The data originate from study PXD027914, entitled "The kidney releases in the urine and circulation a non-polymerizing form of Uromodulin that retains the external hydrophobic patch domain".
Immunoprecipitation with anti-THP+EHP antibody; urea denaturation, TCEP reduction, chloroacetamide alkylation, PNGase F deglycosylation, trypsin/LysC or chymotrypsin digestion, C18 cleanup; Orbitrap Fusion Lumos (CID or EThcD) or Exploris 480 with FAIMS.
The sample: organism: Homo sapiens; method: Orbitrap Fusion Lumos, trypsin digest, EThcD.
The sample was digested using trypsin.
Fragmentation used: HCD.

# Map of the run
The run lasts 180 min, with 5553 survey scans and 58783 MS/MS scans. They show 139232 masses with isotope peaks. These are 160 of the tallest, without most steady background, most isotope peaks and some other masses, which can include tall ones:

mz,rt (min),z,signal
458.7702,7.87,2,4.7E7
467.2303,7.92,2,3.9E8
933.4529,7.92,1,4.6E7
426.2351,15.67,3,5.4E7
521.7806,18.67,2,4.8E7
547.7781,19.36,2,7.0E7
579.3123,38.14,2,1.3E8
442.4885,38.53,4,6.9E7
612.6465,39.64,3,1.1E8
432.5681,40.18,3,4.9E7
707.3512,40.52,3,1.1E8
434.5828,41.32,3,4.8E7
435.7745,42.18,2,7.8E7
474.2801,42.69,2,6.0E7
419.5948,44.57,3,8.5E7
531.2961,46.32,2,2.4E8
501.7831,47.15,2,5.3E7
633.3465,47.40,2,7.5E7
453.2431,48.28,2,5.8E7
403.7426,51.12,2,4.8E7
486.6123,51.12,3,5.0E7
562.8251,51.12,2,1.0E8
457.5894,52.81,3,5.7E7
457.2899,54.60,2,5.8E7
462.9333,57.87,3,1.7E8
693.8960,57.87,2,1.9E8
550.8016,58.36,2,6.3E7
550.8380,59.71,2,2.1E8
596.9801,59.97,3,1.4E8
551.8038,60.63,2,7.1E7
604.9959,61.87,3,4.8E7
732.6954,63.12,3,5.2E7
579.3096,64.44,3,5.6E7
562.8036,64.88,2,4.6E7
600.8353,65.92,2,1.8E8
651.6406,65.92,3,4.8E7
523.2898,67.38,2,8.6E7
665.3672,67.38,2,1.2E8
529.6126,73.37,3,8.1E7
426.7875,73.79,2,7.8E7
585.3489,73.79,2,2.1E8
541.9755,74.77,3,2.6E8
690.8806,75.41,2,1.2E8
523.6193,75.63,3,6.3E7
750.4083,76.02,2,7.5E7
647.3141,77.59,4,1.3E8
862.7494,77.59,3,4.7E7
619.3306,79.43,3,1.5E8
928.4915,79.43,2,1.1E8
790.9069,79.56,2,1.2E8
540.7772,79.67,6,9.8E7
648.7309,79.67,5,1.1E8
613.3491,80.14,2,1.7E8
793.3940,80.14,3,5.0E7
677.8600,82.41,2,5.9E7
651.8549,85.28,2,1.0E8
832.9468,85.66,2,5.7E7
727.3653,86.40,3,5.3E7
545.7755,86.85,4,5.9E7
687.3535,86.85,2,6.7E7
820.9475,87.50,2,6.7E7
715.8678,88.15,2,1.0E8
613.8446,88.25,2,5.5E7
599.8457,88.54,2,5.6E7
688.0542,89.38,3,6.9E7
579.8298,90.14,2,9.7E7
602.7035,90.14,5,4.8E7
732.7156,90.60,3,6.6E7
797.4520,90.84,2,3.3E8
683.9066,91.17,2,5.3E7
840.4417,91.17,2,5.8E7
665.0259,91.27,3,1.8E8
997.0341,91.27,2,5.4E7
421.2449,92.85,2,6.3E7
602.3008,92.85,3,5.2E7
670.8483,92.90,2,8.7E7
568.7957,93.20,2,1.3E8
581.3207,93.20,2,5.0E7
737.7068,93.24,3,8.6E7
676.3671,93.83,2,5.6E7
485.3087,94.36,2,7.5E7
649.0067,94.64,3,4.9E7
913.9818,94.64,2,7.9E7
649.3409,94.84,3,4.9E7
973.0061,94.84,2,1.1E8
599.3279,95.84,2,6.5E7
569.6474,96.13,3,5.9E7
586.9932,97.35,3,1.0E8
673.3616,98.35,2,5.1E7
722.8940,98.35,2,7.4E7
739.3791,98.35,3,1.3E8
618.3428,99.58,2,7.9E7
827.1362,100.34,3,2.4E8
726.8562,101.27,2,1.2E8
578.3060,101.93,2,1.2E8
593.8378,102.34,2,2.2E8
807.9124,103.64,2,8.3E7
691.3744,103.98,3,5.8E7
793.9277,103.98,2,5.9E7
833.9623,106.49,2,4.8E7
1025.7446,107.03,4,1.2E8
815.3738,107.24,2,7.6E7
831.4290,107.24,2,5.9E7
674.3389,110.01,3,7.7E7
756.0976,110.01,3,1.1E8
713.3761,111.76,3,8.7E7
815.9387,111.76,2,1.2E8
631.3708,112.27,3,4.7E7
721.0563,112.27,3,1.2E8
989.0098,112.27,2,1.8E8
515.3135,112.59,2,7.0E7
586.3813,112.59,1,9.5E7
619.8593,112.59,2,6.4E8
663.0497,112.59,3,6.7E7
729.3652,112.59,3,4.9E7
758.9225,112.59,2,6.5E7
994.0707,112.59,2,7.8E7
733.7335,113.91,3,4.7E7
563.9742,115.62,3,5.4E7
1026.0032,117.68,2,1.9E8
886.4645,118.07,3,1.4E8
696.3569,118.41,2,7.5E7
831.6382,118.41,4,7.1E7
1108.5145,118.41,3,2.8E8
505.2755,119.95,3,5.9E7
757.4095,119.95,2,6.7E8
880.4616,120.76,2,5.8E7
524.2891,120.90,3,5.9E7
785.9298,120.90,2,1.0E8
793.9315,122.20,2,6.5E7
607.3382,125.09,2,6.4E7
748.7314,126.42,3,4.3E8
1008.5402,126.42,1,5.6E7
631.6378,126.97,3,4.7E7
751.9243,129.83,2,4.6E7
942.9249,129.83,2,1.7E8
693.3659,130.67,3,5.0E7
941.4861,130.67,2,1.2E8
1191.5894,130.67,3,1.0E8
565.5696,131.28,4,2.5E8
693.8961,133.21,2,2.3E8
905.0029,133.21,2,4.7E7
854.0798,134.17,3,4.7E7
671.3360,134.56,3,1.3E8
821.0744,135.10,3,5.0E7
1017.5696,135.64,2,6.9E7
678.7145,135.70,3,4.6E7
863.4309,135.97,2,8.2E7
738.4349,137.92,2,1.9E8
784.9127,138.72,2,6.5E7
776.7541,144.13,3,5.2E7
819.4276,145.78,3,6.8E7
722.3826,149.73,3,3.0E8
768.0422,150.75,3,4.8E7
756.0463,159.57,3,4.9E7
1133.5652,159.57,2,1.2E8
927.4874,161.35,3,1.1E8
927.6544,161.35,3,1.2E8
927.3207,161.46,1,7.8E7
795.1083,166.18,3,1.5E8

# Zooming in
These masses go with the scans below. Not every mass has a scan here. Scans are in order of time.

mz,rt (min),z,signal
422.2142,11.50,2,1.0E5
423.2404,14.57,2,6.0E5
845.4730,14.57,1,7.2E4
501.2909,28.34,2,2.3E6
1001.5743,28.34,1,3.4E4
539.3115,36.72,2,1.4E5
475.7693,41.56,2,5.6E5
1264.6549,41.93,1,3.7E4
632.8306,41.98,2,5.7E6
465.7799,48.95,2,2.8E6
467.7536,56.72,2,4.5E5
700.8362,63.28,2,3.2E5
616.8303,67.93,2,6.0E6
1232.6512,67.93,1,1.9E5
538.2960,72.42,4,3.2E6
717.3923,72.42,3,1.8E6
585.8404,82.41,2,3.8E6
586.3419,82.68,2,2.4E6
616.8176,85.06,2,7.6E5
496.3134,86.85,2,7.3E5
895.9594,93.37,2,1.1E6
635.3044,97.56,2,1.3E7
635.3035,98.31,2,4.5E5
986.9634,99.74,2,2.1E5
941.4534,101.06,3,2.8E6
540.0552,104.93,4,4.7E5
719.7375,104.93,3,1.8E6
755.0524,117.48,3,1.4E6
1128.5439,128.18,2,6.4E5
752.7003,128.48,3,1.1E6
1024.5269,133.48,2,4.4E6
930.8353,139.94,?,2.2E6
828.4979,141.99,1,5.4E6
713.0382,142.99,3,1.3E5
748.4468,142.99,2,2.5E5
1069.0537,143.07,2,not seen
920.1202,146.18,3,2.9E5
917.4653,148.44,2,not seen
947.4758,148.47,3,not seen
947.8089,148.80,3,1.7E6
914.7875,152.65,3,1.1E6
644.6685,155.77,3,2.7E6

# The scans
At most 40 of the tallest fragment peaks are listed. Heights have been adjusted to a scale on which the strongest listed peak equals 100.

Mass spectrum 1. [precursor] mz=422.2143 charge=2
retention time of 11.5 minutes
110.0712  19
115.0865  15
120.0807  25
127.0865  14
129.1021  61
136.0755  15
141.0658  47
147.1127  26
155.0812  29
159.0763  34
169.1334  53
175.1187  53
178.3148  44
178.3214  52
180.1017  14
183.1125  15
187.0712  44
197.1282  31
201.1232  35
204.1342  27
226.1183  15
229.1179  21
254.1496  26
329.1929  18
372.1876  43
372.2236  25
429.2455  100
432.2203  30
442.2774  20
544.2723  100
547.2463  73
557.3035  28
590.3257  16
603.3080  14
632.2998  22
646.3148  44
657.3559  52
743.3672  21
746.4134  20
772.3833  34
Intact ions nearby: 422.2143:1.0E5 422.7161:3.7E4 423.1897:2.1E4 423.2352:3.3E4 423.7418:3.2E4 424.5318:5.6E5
Match: ADLDGPAGK (confidence 99%)
Peak labels: 147.11 is y1 | 204.13 is y2 | 372.22 is y4 | 429.25 is y5 | 544.27 is y6 | 657.36 is y7 | 772.38 is y8 | 187.07 is b2 | 129.10 is y1-H2O | 159.08 is a2 | 226.12 is int. GPA

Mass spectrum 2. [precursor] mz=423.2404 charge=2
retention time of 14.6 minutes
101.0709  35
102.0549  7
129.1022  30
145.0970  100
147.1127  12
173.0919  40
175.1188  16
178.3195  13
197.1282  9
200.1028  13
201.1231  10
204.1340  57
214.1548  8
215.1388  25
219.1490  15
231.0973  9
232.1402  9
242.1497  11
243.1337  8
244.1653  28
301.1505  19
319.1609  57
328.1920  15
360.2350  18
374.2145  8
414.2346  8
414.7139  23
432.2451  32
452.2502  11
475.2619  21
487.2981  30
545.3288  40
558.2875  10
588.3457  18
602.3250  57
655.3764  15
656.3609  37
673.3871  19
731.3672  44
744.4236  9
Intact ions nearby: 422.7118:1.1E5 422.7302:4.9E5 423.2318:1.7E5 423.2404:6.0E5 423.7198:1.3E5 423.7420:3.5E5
Match: TAQLIDGK (confidence 99%)
Peak labels: 147.11 is y1 | 204.13 is y2 | 319.16 is y3 | 432.25 is y4 | 545.33 is y5 | 673.39 is y6 | 744.42 is y7 | 173.09 is b2 | 301.15 is b3 | 414.23 is b4 | 129.10 is y1-H2O | 655.38 is y6-H2O | 656.36 is y6-NH3 | 328.19 is y6-H2O++ | 145.10 is a2 | 200.10 is int. AQ | 214.15 is int. QL-CO | 242.15 is int. QL | 101.07 is immonium Q

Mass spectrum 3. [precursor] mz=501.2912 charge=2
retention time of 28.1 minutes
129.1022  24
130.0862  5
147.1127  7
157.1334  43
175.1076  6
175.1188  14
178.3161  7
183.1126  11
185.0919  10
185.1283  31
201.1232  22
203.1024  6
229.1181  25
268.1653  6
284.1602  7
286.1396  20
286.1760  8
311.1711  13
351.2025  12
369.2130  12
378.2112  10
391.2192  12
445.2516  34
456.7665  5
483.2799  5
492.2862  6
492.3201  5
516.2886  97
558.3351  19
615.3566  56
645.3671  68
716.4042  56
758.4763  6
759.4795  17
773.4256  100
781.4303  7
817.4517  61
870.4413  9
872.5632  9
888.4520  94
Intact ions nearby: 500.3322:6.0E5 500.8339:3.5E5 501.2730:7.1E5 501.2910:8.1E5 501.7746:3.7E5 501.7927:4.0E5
Match: ALTTVAGNVR (confidence 95%)
Peak labels: 175.12 is y1 | 445.25 is y4 | 516.29 is y5 | 615.36 is y6 | 716.40 is y7 | 817.45 is y8 | 185.13 is b2 | 286.18 is b3 | 456.77 is y9-H2O++ | 268.17 is b3-H2O | 369.21 is b4-H2O | 157.13 is a2 | 492.29 is precursor-H2O++ | 175.11 is int. TT-CO | 183.11 is int. TV-H2O | 185.09 is int. TT-H2O | 201.12 is int. TV | 203.10 is int. TT
Further peaks fit a co-eluting peptide: IDGASGNVLR [z=2] - 229.12 is b2 | 286.14 is b3 | 558.34 is y5 | 645.37 is y6 | 773.43 is y8 | 888.45 is y9

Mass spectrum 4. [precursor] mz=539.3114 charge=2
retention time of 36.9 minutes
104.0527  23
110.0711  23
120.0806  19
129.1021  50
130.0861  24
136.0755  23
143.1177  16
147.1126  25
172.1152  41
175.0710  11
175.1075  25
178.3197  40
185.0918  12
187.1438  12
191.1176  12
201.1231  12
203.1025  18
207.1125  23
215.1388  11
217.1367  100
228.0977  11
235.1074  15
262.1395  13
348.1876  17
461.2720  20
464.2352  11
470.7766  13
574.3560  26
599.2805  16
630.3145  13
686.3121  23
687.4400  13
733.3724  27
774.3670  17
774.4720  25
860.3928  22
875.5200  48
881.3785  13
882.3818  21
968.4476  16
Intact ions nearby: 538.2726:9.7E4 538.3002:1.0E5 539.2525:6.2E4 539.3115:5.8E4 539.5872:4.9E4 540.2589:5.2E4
Match: TTTSIILSNK (confidence 99%)
Peak labels: 147.11 is y1 | 348.19 is y3 | 461.27 is y4 | 574.36 is y5 | 687.44 is y6 | 774.47 is y7 | 875.52 is y8 | 203.10 is b2 | 129.10 is y1-H2O | 130.09 is y1-NH3 | 185.09 is b2-H2O | 175.11 is a2

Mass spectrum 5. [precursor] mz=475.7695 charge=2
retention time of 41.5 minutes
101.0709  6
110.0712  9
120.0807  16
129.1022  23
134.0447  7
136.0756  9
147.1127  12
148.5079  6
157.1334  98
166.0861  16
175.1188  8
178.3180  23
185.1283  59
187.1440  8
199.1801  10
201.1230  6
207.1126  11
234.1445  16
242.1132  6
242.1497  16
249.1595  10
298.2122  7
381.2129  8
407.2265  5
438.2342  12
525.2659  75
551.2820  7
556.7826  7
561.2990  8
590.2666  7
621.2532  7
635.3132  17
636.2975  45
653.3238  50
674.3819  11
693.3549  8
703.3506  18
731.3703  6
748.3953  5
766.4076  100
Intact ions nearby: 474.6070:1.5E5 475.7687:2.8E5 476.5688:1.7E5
Match: ALLQSGFSK (confidence 99%)
Peak labels: 147.11 is y1 | 234.14 is y2 | 381.21 is y3 | 438.23 is y4 | 525.27 is y5 | 653.32 is y6 | 766.41 is y7 | 185.13 is b2 | 298.21 is b3 | 129.10 is y1-H2O | 635.31 is y6-H2O | 636.30 is y6-NH3 | 748.40 is y7-H2O | 157.13 is a2 | 242.15 is int. LQ | 101.07 is immonium Q | 120.08 is immonium F

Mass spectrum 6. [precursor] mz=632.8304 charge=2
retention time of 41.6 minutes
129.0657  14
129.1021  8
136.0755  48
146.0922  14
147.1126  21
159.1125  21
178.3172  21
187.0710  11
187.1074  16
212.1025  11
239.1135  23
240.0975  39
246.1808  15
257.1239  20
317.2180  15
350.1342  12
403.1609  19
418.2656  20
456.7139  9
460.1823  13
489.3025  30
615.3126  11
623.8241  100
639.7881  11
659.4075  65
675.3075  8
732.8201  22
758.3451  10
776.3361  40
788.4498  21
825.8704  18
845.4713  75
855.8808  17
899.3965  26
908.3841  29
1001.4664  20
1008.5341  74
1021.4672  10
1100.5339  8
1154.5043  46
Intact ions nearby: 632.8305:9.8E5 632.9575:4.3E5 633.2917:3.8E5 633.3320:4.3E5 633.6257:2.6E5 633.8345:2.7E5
Match: QQYGEGIATAVK (confidence 99%)
Peak labels: 147.11 is y1 | 246.18 is y2 | 317.22 is y3 | 418.27 is y4 | 489.30 is y5 | 659.41 is y7 | 788.45 is y8 | 845.47 is y9 | 1008.53 is y10 | 257.12 is b2 | 129.10 is y1-H2O | 239.11 is b2-H2O | 240.10 is b2-NH3 | 403.16 is b3-NH3 | 460.18 is b4-NH3 | 758.35 is b7-H2O | 1001.47 is b10-H2O | 1100.53 is b11-H2O | 623.82 is precursor-H2O++ | 187.07 is int. GE | 350.13 is int. YGE | 136.08 is immonium Y

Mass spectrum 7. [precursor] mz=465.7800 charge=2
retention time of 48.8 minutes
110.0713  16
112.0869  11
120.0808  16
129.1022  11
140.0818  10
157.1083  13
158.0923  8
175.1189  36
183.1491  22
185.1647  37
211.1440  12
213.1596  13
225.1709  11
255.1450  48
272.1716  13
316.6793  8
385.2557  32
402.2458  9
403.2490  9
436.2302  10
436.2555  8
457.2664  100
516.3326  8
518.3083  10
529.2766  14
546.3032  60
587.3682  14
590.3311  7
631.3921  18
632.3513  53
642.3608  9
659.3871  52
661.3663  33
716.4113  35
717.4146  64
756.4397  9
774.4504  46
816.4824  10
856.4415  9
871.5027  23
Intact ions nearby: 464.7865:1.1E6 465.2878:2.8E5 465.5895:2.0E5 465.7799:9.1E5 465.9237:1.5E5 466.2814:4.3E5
Match: RLFELPR (confidence 99%)
Peak labels: 175.12 is y1 | 272.17 is y2 | 385.26 is y3 | 661.37 is y5 | 774.45 is y6 | 546.30 is b4 | 659.39 is b5 | 756.44 is b6 | 157.11 is y1-H2O | 158.09 is y1-NH3 | 255.15 is y2-NH3 | 529.28 is b4-NH3 | 642.36 is b5-NH3 | 518.31 is a4 | 631.39 is a5 | 457.27 is precursor-NH3++ | 183.15 is int. LP-CO | 211.14 is int. LP | 112.09 is immonium R-NH3 | 120.08 is immonium F

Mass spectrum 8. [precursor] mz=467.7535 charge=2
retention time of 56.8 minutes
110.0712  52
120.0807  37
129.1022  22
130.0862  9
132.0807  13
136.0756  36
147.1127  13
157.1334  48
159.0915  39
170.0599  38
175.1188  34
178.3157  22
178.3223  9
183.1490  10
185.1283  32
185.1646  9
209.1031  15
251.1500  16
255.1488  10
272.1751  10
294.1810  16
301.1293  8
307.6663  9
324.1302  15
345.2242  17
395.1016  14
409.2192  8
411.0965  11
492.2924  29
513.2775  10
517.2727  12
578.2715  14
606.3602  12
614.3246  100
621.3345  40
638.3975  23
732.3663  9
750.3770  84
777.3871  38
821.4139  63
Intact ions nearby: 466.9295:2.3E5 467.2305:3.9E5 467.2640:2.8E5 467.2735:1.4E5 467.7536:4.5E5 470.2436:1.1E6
Match: LAEEFGLR (confidence 99%)
Peak labels: 175.12 is y1 | 345.22 is y3 | 492.29 is y4 | 621.33 is y5 | 750.38 is y6 | 821.41 is y7 | 185.13 is b2 | 732.37 is y6-H2O | 157.13 is a2 | 120.08 is immonium F

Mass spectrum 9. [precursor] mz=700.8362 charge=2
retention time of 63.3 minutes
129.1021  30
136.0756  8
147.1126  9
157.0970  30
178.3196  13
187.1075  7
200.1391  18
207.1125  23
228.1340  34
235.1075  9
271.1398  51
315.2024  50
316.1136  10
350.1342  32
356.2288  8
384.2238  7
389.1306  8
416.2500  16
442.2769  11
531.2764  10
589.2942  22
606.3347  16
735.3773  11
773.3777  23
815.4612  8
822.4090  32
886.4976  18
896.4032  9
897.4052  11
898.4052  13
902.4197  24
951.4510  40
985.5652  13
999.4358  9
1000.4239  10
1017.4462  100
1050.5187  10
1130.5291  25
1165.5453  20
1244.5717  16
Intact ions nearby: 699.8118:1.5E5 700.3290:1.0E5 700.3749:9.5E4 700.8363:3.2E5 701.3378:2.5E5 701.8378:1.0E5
Match: [Carbamyl]-LNIDDNQETPAK (confidence 85%) / another sequence or form (confidence 15%)
Peak labels: 147.11 is y1 | 315.20 is y3 | 416.25 is y4 | 902.42 is y8 | 1017.45 is y9 | 1130.53 is y10 | 1244.57 is y11 | 157.10 is b1 | 271.14 is b2 | 384.22 is b3 | 200.14 is y2-H2O | 999.44 is y9-H2O | 1000.42 is y9-NH3 | 129.10 is a1 | 356.23 is a3 | 228.13 is int. NI

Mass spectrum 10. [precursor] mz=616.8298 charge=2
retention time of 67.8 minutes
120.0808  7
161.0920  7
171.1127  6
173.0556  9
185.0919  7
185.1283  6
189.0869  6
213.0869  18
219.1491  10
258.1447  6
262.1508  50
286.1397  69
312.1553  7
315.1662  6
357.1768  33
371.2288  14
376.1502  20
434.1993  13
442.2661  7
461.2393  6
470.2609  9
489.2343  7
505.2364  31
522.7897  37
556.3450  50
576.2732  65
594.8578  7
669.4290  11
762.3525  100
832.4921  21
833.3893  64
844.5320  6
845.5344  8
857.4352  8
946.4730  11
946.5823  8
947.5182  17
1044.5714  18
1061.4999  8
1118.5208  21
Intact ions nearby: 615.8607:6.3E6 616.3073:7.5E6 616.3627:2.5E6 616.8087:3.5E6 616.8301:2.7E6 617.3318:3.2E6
Match: STPDYLPALQK (confidence 99%)
Peak labels: 556.35 is y5 | 669.43 is y6 | 832.49 is y7 | 947.52 is y8 | 1044.57 is y9 | 522.79 is y9++ | 189.09 is b2 | 286.14 is b3 | 371.23 is y3-NH3 | 442.27 is y4-NH3 | 161.09 is a2 | 258.14 is a3 | 376.15 is int. PDY | 489.23 is int. PDYL
Further peaks fit a co-eluting peptide: IGDLAWAAGDSR [z=2] - 171.11 is b2 | 262.15 is y2 | 434.20 is y4 | 470.26 is b5 | 505.24 is y5 | 576.27 is y6 | 762.35 is y7 | 833.39 is y8 | 946.47 is y9 | 1061.50 is y10 | 1118.52 is y11

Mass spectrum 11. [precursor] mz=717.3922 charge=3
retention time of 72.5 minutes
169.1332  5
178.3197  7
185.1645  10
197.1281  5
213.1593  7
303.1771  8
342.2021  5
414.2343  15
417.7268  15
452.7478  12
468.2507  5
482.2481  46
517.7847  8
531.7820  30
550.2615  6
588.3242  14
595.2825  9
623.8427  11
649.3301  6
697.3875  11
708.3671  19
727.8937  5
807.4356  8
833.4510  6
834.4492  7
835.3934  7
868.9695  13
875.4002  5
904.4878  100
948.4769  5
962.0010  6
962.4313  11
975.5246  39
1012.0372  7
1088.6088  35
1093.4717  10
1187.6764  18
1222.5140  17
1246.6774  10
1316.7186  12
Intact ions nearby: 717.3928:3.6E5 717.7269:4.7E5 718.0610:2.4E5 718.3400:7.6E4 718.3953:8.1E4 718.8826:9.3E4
Match: KVADPSVHEVLAPVIYEQR (confidence 98%)
Peak labels: 303.18 is y2 | 595.28 is y4 | 708.37 is y5 | 807.44 is y6 | 904.49 is y7 | 452.75 is y7++ | 975.52 is y8 | 1088.61 is y9 | 1187.68 is y10 | 1316.72 is y11 | 868.97 is y15++ | 962.00 is y17++ | 414.23 is b4 | 697.39 is b7 | 834.45 is b8 | 417.73 is b8++ | 482.25 is b9++ | 531.78 is b10++ | 588.32 is b11++ | 1246.68 is b12 | 623.84 is b12++ | 169.13 is int. PV-CO | 185.16 is int. VL-CO | 197.13 is int. PV | 213.16 is int. VL | 342.20 is int. EVL | 550.26 is int. PSVHE | 649.33 is int. PSVHEV

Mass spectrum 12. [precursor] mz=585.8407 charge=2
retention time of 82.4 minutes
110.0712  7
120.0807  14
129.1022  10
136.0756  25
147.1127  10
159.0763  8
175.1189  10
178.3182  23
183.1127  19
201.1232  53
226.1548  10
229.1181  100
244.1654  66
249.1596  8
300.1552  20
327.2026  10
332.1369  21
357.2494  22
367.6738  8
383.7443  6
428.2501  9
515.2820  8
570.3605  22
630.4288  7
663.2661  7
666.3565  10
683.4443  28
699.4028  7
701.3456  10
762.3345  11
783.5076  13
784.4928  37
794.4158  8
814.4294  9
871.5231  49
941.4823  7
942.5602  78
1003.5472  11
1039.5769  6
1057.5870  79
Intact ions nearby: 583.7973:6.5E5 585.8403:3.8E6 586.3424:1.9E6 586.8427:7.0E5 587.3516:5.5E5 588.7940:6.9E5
Match: IDASTLNVLPK (confidence 99%)
Peak labels: 147.11 is y1 | 244.17 is y2 | 357.25 is y3 | 570.36 is y5 | 683.44 is y6 | 784.49 is y7 | 871.52 is y8 | 942.56 is y9 | 1057.59 is y10 | 229.12 is b2 | 300.16 is b3 | 814.43 is b8 | 129.10 is y1-H2O | 226.15 is y2-H2O | 383.74 is y7-H2O++ | 1039.58 is y10-H2O | 201.12 is a2 | 159.08 is int. AS | 327.20 is int. LNV | 428.25 is int. TLNV

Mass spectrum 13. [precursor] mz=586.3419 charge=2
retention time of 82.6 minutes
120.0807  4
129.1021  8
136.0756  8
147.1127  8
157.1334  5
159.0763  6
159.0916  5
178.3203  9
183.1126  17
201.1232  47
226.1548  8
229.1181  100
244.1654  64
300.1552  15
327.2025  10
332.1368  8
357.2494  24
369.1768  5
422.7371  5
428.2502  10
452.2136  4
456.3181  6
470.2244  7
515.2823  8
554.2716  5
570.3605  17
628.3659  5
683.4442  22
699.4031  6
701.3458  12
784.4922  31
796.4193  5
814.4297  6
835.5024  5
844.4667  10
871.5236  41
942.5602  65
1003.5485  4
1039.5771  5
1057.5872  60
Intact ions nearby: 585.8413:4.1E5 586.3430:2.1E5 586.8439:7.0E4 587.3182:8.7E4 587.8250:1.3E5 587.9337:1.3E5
Match: IDASTLNVLPK picked at isotope +1 (confidence 99%)
Peak labels: 147.11 is y1 | 244.17 is y2 | 357.25 is y3 | 456.32 is y4 | 570.36 is y5 | 683.44 is y6 | 784.49 is y7 | 871.52 is y8 | 942.56 is y9 | 1057.59 is y10 | 229.12 is b2 | 300.16 is b3 | 814.43 is b8 | 129.10 is y1-H2O | 226.15 is y2-H2O | 1039.58 is y10-H2O | 369.18 is b4-H2O | 470.22 is b5-H2O | 796.42 is b8-H2O | 201.12 is a2 | 159.08 is int. AS | 327.20 is int. LNV | 428.25 is int. TLNV

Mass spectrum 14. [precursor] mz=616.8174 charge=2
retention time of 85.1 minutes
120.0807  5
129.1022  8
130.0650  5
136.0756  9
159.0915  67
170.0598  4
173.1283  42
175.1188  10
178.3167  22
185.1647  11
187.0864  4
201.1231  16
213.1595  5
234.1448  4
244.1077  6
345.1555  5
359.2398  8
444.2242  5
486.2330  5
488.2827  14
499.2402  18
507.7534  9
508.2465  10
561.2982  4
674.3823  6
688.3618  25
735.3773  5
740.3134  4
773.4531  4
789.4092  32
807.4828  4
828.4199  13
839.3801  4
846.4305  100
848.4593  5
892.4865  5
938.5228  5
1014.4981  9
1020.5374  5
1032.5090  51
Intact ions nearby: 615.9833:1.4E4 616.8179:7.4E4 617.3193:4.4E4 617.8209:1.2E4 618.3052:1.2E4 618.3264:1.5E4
Match: SLWGTAEEIAR (confidence 99%)
Peak labels: 175.12 is y1 | 359.24 is y3 | 488.28 is y4 | 688.36 is y6 | 789.41 is y7 | 846.43 is y8 | 1032.51 is y9 | 201.12 is b2 | 444.22 is b4 | 828.42 is y8-H2O | 1014.50 is y9-H2O | 507.75 is y9-H2O++ | 508.25 is y9-NH3++ | 173.13 is a2 | 244.11 is int. WG | 345.16 is int. WGT | 159.09 is immonium W

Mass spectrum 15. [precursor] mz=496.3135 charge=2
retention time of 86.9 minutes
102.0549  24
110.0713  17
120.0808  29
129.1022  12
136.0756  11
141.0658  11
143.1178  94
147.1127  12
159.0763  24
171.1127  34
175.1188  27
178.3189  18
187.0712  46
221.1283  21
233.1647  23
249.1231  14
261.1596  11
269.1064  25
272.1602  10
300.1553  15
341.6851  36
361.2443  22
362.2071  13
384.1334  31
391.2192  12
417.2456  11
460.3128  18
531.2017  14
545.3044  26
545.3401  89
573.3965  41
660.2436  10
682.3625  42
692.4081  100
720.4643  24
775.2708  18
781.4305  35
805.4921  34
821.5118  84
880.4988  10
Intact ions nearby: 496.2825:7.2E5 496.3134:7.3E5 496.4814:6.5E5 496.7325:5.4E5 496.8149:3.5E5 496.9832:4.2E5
Match: AVTFLVTIK (confidence 99%)
Peak labels: 147.11 is y1 | 361.24 is y3 | 460.31 is y4 | 573.40 is y5 | 720.46 is y6 | 821.51 is y7 | 171.11 is b2 | 272.16 is b3 | 129.10 is y1-H2O | 143.12 is a2 | 362.21 is int. TFL | 120.08 is immonium F

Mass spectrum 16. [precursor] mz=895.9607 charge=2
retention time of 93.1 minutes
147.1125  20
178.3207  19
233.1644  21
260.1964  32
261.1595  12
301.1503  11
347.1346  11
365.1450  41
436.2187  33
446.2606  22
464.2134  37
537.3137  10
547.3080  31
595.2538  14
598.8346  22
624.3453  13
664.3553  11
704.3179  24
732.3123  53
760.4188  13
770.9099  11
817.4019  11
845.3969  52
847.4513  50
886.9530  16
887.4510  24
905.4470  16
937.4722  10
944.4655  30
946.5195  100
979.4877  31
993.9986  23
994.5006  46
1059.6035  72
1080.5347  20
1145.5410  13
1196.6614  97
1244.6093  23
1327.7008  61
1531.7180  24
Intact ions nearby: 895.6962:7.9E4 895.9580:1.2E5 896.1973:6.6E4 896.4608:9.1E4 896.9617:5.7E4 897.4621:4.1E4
Match: YSNVMHIVSNVTGELK (confidence 99%)
Peak labels: 147.11 is y1 | 260.20 is y2 | 446.26 is y4 | 547.31 is y5 | 760.42 is y7 | 847.45 is y8 | 946.52 is y9 | 1059.60 is y10 | 1196.66 is y11 | 598.83 is y11++ | 1327.70 is y12 | 664.36 is y12++ | 770.91 is y14++ | 365.15 is b3 | 464.21 is b4 | 595.25 is b5 | 732.31 is b6 | 845.40 is b7 | 944.47 is b8 | 1145.54 is b10 | 1244.61 is b11 | 1531.72 is b14 | 347.13 is b3-H2O | 436.22 is a4 | 704.32 is a6 | 817.40 is a7 | 886.95 is precursor-H2O++ | 887.45 is precursor-NH3++ | 301.15 is int. SNV

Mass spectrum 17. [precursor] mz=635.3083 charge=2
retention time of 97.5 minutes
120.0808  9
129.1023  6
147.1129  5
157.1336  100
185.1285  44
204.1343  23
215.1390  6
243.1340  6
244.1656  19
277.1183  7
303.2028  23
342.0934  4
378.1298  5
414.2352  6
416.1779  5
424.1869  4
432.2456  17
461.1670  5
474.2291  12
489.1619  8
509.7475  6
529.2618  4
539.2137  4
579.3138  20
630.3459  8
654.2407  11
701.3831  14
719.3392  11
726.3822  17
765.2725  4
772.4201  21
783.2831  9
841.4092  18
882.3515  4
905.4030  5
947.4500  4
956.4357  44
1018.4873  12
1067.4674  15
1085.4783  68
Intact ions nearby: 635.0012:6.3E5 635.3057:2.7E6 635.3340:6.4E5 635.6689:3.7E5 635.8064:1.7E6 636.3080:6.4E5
Match: ALEDDFFEVGK (confidence 90%)
Peak labels: 147.11 is y1 | 204.13 is y2 | 303.20 is y3 | 432.25 is y4 | 579.31 is y5 | 726.38 is y6 | 841.41 is y7 | 956.44 is y8 | 1085.48 is y9 | 185.13 is b2 | 129.10 is y1-H2O | 414.24 is y4-H2O | 1067.47 is y9-H2O | 157.13 is a2 | 215.14 is int. LE-CO | 243.13 is int. LE | 277.12 is int. FE | 378.13 is int. DDF | 424.19 is int. FFE | 539.21 is int. DFFE | 120.08 is immonium F

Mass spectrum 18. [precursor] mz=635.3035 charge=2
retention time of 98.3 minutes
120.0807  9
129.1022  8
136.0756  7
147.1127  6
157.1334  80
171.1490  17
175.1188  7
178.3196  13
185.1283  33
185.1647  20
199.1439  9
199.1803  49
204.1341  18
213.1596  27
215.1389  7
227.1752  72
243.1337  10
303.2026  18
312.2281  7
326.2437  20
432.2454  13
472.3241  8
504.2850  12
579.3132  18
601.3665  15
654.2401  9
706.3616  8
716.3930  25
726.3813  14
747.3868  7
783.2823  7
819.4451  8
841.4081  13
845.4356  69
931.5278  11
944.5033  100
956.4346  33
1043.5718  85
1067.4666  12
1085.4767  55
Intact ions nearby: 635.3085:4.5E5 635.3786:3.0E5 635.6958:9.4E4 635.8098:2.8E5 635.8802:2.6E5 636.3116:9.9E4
The same precursor as scan 17. Recurring here: that scan's y2, y3, y4, y5, y6, y7, y8 and y9.
Match: ALEDDFFEVGK (confidence 99%)
Peak labels: 147.11 is y1 | 204.13 is y2 | 303.20 is y3 | 432.25 is y4 | 579.31 is y5 | 726.38 is y6 | 841.41 is y7 | 956.43 is y8 | 1085.48 is y9 | 185.13 is b2 | 129.10 is y1-H2O | 1067.47 is y9-H2O | 157.13 is a2 | 120.08 is immonium F

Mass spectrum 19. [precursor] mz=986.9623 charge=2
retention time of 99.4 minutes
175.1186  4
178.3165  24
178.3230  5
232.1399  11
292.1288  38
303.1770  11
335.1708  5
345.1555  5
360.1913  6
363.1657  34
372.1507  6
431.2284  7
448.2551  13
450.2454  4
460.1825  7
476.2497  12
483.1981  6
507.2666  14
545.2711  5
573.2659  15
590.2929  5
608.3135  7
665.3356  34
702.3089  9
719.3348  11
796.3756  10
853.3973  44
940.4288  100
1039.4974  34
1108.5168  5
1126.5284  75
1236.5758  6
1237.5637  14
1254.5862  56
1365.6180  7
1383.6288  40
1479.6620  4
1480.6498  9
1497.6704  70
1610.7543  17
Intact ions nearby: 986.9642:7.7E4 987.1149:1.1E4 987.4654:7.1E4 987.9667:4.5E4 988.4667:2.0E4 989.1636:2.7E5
Match: SGFALNEQSVSGMGTGFAGR (confidence 99%)
Peak labels: 175.12 is y1 | 232.14 is y2 | 303.18 is y3 | 450.25 is y4 | 507.27 is y5 | 608.31 is y6 | 665.34 is y7 | 796.38 is y8 | 853.40 is y9 | 940.43 is y10 | 1039.50 is y11 | 1126.53 is y12 | 1254.59 is y13 | 1383.63 is y14 | 1497.67 is y15 | 1610.75 is y16 | 292.13 is b3 | 363.17 is b4 | 476.25 is b5 | 590.29 is b6 | 719.33 is b7 | 1365.62 is b14 | 1108.52 is y12-H2O | 1236.58 is y13-H2O | 1237.56 is y13-NH3 | 1479.66 is y15-H2O | 1480.65 is y15-NH3 | 345.16 is b4-H2O | 573.27 is b6-NH3 | 702.31 is b7-NH3 | 335.17 is a4 | 448.26 is a5 | 372.15 is int. NEQ

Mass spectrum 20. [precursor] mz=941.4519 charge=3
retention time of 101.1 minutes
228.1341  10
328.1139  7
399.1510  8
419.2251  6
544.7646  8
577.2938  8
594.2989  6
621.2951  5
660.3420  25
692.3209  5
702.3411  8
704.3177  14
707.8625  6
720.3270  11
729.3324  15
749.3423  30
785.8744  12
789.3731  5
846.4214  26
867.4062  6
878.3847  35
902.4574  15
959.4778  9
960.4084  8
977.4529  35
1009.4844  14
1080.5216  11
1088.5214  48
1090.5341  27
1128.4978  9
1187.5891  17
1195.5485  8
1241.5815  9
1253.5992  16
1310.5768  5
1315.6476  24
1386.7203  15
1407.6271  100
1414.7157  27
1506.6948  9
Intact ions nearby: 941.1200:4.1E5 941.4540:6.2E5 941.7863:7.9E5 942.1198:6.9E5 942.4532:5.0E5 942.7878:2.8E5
Match: SRIETDSLGEVQVPDDAYWGAQTQR picked at isotope +1 (confidence 90%)
Peak labels: 660.34 is y6 | 846.42 is y7 | 1009.48 is y8 | 1080.52 is y9 | 1195.55 is y10 | 1310.58 is y11 | 1407.63 is y12 | 704.32 is y12++ | 1506.69 is y13 | 702.34 is b6 | 789.37 is b7 | 902.46 is b8 | 959.48 is b9 | 1088.52 is b10 | 544.76 is b10++ | 1187.59 is b11 | 594.30 is b11++ | 1315.65 is b12 | 1414.72 is b13 | 707.86 is b13++ | 1386.72 is a13 | 228.13 is int. VQ | 328.11 is int. PDD | 399.15 is int. PDDA

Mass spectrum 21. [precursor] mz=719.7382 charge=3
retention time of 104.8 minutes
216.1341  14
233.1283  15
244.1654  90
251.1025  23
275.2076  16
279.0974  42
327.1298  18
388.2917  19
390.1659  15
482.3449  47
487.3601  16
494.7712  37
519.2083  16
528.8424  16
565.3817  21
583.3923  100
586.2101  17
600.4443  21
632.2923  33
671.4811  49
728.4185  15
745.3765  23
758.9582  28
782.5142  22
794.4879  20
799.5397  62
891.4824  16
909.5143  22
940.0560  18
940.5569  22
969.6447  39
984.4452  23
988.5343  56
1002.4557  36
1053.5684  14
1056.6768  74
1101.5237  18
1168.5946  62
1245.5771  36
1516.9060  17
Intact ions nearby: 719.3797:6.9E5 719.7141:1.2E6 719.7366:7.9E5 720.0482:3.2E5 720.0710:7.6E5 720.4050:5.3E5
Match: YDFSKPYTVSGIQALVLKK (confidence 99%)
Peak labels: 275.21 is y2 | 388.29 is y3 | 487.36 is y4 | 600.44 is y5 | 671.48 is y6 | 799.54 is y7 | 969.64 is y9 | 1056.68 is y10 | 528.84 is y10++ | 1516.91 is y14 | 758.96 is y14++ | 940.06 is y17++ | 279.10 is b2 | 1002.46 is b8 | 1101.52 is b9 | 1245.58 is b11 | 782.51 is y7-NH3 | 984.45 is b8-H2O | 251.10 is a2 | 216.13 is int. SK | 940.56 is y17++ isotope
Further peaks fit a co-eluting peptide: RLVITPNDGSDPYEELIPK [z=3] - 244.17 is y2 | 482.34 is b4 | 583.39 is b5 | 728.42 is y6 | 794.49 is b7 | 891.48 is y7 | 909.51 is b8 | 988.53 is y8 | 1053.57 is b10 | 1168.59 is b11

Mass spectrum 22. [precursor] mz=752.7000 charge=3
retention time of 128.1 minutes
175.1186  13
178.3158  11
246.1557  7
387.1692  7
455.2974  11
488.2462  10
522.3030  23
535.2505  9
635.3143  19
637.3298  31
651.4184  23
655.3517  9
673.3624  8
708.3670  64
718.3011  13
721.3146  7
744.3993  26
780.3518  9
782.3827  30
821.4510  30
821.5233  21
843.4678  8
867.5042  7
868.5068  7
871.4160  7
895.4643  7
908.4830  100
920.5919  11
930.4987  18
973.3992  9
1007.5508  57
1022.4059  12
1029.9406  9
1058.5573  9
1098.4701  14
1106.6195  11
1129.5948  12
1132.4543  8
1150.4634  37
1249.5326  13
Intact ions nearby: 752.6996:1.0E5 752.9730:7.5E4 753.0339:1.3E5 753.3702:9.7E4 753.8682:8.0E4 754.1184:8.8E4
Match: FASTQGEDGEQVVSLADYLAR (confidence 99%)
Peak labels: 175.12 is y1 | 246.16 is y2 | 522.30 is y4 | 637.33 is y5 | 708.37 is y6 | 821.45 is y7 | 908.48 is y8 | 1007.55 is y9 | 1106.62 is y10 | 535.25 is b5 | 721.31 is b7 | 1022.41 is b10 | 1150.46 is b11 | 1249.53 is b12 | 673.36 is y12-H2O++ | 1132.45 is b11-H2O
Further peaks fit a co-eluting peptide: M[Oxidation]MRPGEPPTKDAAETLFNNLFFSPER [z=4] - 488.25 is y4 | 635.31 is y5 | 718.30 is b6 | 782.38 is y6 | 895.46 is y7

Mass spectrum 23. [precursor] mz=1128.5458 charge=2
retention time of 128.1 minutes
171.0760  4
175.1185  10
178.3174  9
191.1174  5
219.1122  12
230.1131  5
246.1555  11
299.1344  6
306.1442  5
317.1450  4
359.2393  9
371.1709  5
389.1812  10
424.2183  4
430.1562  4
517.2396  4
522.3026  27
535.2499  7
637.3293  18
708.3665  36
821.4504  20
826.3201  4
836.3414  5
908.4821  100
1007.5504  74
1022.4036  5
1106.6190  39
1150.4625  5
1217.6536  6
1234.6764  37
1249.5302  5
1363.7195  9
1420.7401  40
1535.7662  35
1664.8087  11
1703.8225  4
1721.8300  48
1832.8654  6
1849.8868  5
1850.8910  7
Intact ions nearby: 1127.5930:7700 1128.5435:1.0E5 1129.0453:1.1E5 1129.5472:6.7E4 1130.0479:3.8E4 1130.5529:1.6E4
The same neutral mass as scan 22, in a different charge state and at about the same time. The peaks in common include scan 22's y2, y4, y5, y6, y7, y8, y9 and y10.
Match: FASTQGEDGEQVVSLADYLAR (confidence 99%)
Peak labels: 175.12 is y1 | 246.16 is y2 | 359.24 is y3 | 522.30 is y4 | 637.33 is y5 | 708.37 is y6 | 821.45 is y7 | 908.48 is y8 | 1007.55 is y9 | 1106.62 is y10 | 1234.68 is y11 | 1363.72 is y12 | 1420.74 is y13 | 1535.77 is y14 | 1664.81 is y15 | 1721.83 is y16 | 1849.89 is y17 | 219.11 is b2 | 306.14 is b3 | 535.25 is b5 | 836.34 is b8 | 1022.40 is b10 | 1150.46 is b11 | 1249.53 is b12 | 1217.65 is y11-NH3 | 1703.82 is y16-H2O | 1832.87 is y17-NH3 | 389.18 is b4-H2O | 517.24 is b5-H2O | 191.12 is a2 | 230.11 is int. TQ | 299.13 is int. STQ-H2O | 317.15 is int. STQ | 430.16 is int. QGED | 1850.89 is y17 isotope

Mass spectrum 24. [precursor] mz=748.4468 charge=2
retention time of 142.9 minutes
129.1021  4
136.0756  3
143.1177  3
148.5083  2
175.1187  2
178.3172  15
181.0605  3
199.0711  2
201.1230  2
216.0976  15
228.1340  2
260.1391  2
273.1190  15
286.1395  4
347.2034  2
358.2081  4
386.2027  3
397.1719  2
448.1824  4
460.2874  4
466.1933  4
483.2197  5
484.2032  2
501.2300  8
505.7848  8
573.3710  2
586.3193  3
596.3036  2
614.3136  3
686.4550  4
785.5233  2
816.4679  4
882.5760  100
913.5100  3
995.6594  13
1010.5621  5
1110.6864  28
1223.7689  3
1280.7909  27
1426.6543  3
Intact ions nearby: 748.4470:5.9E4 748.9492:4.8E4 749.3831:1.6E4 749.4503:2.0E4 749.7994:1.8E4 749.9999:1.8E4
Match: SQGLDIPVLILTAR (confidence 99%)
Peak labels: 175.12 is y1 | 347.20 is y3 | 460.29 is y4 | 573.37 is y5 | 686.46 is y6 | 785.52 is y7 | 882.58 is y8 | 995.66 is y9 | 1110.69 is y10 | 1223.77 is y11 | 1280.79 is y12 | 216.10 is b2 | 273.12 is b3 | 386.20 is b4 | 501.23 is b5 | 614.31 is b6 | 199.07 is b2-NH3 | 483.22 is b5-H2O | 484.20 is b5-NH3 | 596.30 is b6-H2O | 358.21 is a4 | 586.32 is a6 | 286.14 is int. GLD

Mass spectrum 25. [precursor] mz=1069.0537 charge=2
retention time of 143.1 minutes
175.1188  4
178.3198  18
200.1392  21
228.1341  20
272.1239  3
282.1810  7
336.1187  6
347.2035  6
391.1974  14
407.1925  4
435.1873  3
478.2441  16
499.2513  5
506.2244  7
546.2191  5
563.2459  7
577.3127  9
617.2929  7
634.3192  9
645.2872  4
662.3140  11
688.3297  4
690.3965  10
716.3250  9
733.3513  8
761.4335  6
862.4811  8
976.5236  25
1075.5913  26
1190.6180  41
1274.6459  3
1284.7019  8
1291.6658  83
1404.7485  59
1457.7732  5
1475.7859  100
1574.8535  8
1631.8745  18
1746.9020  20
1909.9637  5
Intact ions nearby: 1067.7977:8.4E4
Match: NLYDGVALTDVNTALVMTAR (confidence 99%)
Peak labels: 175.12 is y1 | 347.20 is y3 | 478.24 is y4 | 577.31 is y5 | 690.40 is y6 | 761.43 is y7 | 862.48 is y8 | 976.52 is y9 | 1075.59 is y10 | 1190.62 is y11 | 1291.67 is y12 | 1404.75 is y13 | 1475.79 is y14 | 1574.85 is y15 | 1631.87 is y16 | 1746.90 is y17 | 1909.96 is y18 | 228.13 is b2 | 391.20 is b3 | 506.22 is b4 | 563.25 is b5 | 662.31 is b6 | 733.35 is b7 | 1274.65 is y12-NH3 | 1457.77 is y14-H2O | 546.22 is b5-NH3 | 645.29 is b6-NH3 | 716.33 is b7-NH3 | 200.14 is a2 | 634.32 is a6 | 272.12 is int. DGV | 336.12 is int. YDG | 435.19 is int. YDGV

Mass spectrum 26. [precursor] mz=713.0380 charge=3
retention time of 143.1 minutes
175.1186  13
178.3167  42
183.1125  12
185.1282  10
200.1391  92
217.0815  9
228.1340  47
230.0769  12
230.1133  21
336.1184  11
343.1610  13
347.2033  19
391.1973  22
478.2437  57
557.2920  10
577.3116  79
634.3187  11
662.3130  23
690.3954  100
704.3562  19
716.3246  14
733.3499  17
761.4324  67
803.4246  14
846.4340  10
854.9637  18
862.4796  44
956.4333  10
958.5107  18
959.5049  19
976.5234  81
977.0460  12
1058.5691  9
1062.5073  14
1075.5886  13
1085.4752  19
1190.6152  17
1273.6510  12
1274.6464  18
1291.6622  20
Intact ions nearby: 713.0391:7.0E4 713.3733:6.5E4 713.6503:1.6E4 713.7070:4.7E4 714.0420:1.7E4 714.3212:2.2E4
The same neutral mass as scan 25, at another charge and at about the same time. Recurring here: scan 25's y5, y6, y7, y8, y9, y10, y11 and y12.
Match: NLYDGVALTDVNTALVMTAR (confidence 99%)
Peak labels: 175.12 is y1 | 347.20 is y3 | 478.24 is y4 | 577.31 is y5 | 690.40 is y6 | 761.43 is y7 | 862.48 is y8 | 976.52 is y9 | 1075.59 is y10 | 1190.62 is y11 | 1291.66 is y12 | 228.13 is b2 | 391.20 is b3 | 662.31 is b6 | 733.35 is b7 | 846.43 is b8 | 1062.51 is b10 | 958.51 is y9-H2O | 959.50 is y9-NH3 | 1058.57 is y10-NH3 | 1273.65 is y12-H2O | 1274.65 is y12-NH3 | 716.32 is b7-NH3 | 200.14 is a2 | 634.32 is a6 | 185.13 is int. AL | 217.08 is int. TD | 336.12 is int. YDG | 343.16 is int. DGVA

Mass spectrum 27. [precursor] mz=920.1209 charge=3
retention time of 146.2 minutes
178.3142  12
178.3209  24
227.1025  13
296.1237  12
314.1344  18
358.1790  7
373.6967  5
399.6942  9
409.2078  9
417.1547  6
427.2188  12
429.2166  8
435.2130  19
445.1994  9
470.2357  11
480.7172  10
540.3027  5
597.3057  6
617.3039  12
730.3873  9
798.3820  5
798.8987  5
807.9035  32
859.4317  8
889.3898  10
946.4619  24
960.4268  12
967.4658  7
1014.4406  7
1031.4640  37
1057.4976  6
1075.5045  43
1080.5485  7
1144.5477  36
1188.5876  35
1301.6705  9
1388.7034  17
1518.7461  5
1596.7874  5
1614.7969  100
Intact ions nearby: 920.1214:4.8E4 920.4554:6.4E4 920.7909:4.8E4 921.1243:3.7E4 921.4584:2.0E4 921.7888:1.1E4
Match: APM[Oxidation]ISVNC[Carbamidomethyl]AAIPESLIESELFGHEK (confidence 98%)
Peak labels: 470.24 is y4 | 617.30 is y5 | 730.39 is y6 | 859.43 is y7 | 946.46 is y8 | 1075.50 is y9 | 1188.59 is y10 | 1301.67 is y11 | 1388.70 is y12 | 1614.80 is y14 | 807.90 is y14++ | 429.22 is b4 | 889.39 is b8 | 960.43 is b9 | 1031.46 is b10 | 1144.55 is b11 | 1057.50 is y9-H2O | 1596.79 is y14-H2O | 798.90 is y14-H2O++ | 597.31 is b6-H2O | 967.47 is b10-CH4SO | 1014.44 is b10-NH3 | 1080.55 is b11-CH4SO | 227.10 is int. PE | 296.12 is int. PES-H2O | 314.13 is int. PES | 358.18 is int. PM[Oxidation]I | 417.15 is int. NC[Carbamidomethyl]AA | 427.22 is int. IPES | 540.30 is int. PESLI

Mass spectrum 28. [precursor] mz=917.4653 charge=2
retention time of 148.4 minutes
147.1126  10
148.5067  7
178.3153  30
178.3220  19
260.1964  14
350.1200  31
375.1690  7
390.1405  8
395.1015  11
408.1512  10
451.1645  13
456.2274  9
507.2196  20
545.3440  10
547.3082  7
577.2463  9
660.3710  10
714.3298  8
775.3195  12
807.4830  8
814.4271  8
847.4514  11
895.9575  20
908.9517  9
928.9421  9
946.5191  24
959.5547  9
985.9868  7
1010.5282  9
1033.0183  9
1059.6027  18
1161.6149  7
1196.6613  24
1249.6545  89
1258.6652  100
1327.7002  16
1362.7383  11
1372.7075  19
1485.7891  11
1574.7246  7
Relative to scan 16, this peptide measures about 43.01 Da heavier. Shared peaks include scan 16's y1, y2, y5, y8, y9, y10, y11 and y12. Moved by the same mass: that scan's b3 to 408.15, b4 to 507.22, b6 to 775.32, b14 to 1574.72.
Match: [Carbamyl]-YSNVMHIVSNVTGELK (confidence 90%)
Peak labels: 147.11 is y1 | 260.20 is y2 | 547.31 is y5 | 847.45 is y8 | 946.52 is y9 | 1059.60 is y10 | 1196.66 is y11 | 1327.70 is y12 | 814.43 is y15++ | 408.15 is b3 | 507.22 is b4 | 775.32 is b6 | 1574.72 is b14 | 390.14 is b3-H2O | 908.95 is precursor-NH3++

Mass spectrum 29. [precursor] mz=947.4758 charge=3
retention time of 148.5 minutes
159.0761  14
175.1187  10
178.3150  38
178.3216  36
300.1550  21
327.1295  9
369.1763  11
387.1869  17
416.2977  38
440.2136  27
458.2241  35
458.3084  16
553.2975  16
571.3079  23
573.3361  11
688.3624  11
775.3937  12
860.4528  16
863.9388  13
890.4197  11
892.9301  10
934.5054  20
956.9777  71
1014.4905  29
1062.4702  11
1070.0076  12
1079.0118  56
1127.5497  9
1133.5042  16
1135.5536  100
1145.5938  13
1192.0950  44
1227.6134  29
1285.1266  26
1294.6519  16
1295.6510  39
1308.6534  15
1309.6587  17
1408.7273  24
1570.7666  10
Match: SALDALLEDWRPLVQAGDDDEDIRK (confidence 99%)
Peak labels: 416.30 is y3 | 775.39 is y6 | 890.42 is y7 | 1062.47 is y9 | 1133.50 is y10 | 1570.77 is y14 | 863.94 is y15++ | 956.98 is y16++ | 1014.49 is y17++ | 1079.01 is y18++ | 1135.55 is y19++ | 1192.10 is y20++ | 1227.61 is y21++ | 1285.13 is y22++ | 159.08 is b2 | 387.19 is b4 | 458.22 is b5 | 571.31 is b6 | 1070.01 is y18-H2O++ | 369.18 is b4-H2O | 440.21 is b5-H2O | 553.30 is b6-H2O | 300.16 is int. ALD

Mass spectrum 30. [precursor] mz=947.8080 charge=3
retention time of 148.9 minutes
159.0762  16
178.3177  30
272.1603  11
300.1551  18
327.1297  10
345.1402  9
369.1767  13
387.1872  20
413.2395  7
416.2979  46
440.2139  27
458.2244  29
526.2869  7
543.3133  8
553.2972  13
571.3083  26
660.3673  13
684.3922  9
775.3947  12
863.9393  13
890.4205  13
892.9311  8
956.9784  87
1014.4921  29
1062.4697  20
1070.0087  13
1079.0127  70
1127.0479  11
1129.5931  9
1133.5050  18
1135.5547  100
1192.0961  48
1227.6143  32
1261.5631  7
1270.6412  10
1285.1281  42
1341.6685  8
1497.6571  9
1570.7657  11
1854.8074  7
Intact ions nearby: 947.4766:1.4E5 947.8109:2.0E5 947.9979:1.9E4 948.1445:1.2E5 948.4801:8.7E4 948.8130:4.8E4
Match: SALDALLEDWRPLVQAGDDDEDIRK picked at isotope +1 (confidence 99%)
Peak labels: 416.30 is y3 | 660.37 is y5 | 775.39 is y6 | 890.42 is y7 | 1062.47 is y9 | 1133.51 is y10 | 1261.56 is y11 | 1570.77 is y14 | 863.94 is y15++ | 956.98 is y16++ | 1014.49 is y17++ | 1079.01 is y18++ | 1135.55 is y19++ | 1192.10 is y20++ | 1227.61 is y21++ | 1285.13 is y22++ | 1341.67 is y23++ | 159.08 is b2 | 272.16 is b3 | 387.19 is b4 | 458.22 is b5 | 571.31 is b6 | 684.39 is b7 | 1270.64 is b11 | 1070.01 is y18-H2O++ | 1127.05 is y19-NH3++ | 369.18 is b4-H2O | 440.21 is b5-H2O | 553.30 is b6-H2O | 543.31 is a6 | 300.16 is int. ALD | 413.24 is int. LDAL

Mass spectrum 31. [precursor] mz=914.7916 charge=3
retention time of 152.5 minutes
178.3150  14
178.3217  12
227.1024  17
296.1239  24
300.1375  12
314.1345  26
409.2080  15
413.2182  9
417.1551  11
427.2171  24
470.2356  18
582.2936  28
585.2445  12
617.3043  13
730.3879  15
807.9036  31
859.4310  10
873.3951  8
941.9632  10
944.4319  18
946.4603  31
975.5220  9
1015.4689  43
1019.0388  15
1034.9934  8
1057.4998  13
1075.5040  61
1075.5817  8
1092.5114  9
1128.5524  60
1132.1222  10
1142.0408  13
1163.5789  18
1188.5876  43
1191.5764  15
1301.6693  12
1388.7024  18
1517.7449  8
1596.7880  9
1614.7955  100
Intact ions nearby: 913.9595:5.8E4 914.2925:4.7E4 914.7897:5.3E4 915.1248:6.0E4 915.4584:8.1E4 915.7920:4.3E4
Compared with scan 27, the neutral mass is about 15.99 Da lighter. Shared peaks include scan 27's y7, y8, y9, y10, y11, y12, y14 and y14++. Moved by the same mass: scan 27's b4 to 413.22, b8 to 873.40, b9 to 944.43, b10 to 1015.47, b11 to 1128.55.
Match: APMISVNC[Carbamidomethyl]AAIPESLIESELFGHEK (confidence 99%)
Peak labels: 470.24 is y4 | 617.30 is y5 | 730.39 is y6 | 859.43 is y7 | 946.46 is y8 | 1075.50 is y9 | 1188.59 is y10 | 1301.67 is y11 | 1388.70 is y12 | 1517.74 is y13 | 1614.80 is y14 | 807.90 is y14++ | 300.14 is b3 | 413.22 is b4 | 873.40 is b8 | 944.43 is b9 | 1015.47 is b10 | 1128.55 is b11 | 1057.50 is y9-H2O | 1596.79 is y14-H2O | 227.10 is int. PE | 296.12 is int. PES-H2O | 314.13 is int. PES | 417.16 is int. NC[Carbamidomethyl]AA | 427.22 is int. IPES

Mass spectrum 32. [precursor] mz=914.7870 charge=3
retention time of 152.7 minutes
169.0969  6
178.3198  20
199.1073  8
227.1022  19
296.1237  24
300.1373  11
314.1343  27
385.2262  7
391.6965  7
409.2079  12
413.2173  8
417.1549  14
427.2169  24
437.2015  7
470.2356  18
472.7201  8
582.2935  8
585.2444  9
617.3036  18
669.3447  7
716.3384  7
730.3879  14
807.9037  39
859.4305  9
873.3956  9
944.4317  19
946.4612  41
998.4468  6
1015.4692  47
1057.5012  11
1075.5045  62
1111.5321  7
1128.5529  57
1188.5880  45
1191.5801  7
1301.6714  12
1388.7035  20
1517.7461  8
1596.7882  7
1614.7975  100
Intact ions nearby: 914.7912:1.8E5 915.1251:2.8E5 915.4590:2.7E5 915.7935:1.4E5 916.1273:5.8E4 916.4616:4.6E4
The same precursor as scan 31 and at about the same time. Shared peaks include scan 31's y8, y9, y10, y11, y12, y13, y14 and y14++.
Match: APMISVNC[Carbamidomethyl]AAIPESLIESELFGHEK (confidence 98%)
Peak labels: 470.24 is y4 | 617.30 is y5 | 730.39 is y6 | 859.43 is y7 | 946.46 is y8 | 1075.50 is y9 | 1188.59 is y10 | 1301.67 is y11 | 1388.70 is y12 | 1517.75 is y13 | 1614.80 is y14 | 807.90 is y14++ | 169.10 is b2 | 300.14 is b3 | 413.22 is b4 | 873.40 is b8 | 944.43 is b9 | 1015.47 is b10 | 1128.55 is b11 | 1057.50 is y9-H2O | 1596.79 is y14-H2O | 998.45 is b10-NH3 | 1111.53 is b11-NH3 | 385.23 is a4 | 199.11 is int. PE-CO | 227.10 is int. PE | 296.12 is int. PES-H2O | 314.13 is int. PES | 417.15 is int. NC[Carbamidomethyl]AA | 427.22 is int. IPES | 669.34 is int. PESLIE

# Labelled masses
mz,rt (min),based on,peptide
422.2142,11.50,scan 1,ADLDGPAGK
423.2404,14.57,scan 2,TAQLIDGK
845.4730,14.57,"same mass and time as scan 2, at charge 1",TAQLIDGK
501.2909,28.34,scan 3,ALTTVAGNVR
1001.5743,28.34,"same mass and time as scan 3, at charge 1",ALTTVAGNVR
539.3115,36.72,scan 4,TTTSIILSNK
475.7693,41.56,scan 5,ALLQSGFSK
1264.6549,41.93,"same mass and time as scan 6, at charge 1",QQYGEGIATAVK
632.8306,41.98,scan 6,QQYGEGIATAVK
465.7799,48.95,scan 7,RLFELPR
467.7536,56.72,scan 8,LAEEFGLR
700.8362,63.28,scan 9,[Carbamyl]-LNIDDNQETPAK
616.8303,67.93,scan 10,STPDYLPALQK
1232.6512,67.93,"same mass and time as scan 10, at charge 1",STPDYLPALQK
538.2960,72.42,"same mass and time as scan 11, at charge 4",KVADPSVHEVLAPVIYEQR
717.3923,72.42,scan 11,KVADPSVHEVLAPVIYEQR
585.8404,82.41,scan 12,IDASTLNVLPK
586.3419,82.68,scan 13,IDASTLNVLPK picked at isotope +1
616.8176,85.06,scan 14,SLWGTAEEIAR
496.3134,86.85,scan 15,AVTFLVTIK
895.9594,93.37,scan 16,YSNVMHIVSNVTGELK
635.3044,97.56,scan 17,ALEDDFFEVGK
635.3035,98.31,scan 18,ALEDDFFEVGK
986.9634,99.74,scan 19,SGFALNEQSVSGMGTGFAGR
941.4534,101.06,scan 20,SRIETDSLGEVQVPDDAYWGAQTQR picked at isotope +1
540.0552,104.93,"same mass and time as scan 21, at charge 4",YDFSKPYTVSGIQALVLKK
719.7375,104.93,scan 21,YDFSKPYTVSGIQALVLKK
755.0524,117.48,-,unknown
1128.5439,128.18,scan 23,FASTQGEDGEQVVSLADYLAR
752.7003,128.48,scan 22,FASTQGEDGEQVVSLADYLAR
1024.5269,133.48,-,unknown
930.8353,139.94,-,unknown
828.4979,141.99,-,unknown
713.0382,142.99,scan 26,NLYDGVALTDVNTALVMTAR
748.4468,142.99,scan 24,SQGLDIPVLILTAR
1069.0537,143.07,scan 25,NLYDGVALTDVNTALVMTAR
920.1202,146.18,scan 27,APM[Oxidation]ISVNC[Carbamidomethyl]AAIPESLIESELFGHEK
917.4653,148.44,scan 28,[Carbamyl]-YSNVMHIVSNVTGELK
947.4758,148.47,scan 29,SALDALLEDWRPLVQAGDDDEDIRK
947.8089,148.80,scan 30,SALDALLEDWRPLVQAGDDDEDIRK picked at isotope +1
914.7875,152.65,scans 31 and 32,APMISVNC[Carbamidomethyl]AAIPESLIESELFGHEK
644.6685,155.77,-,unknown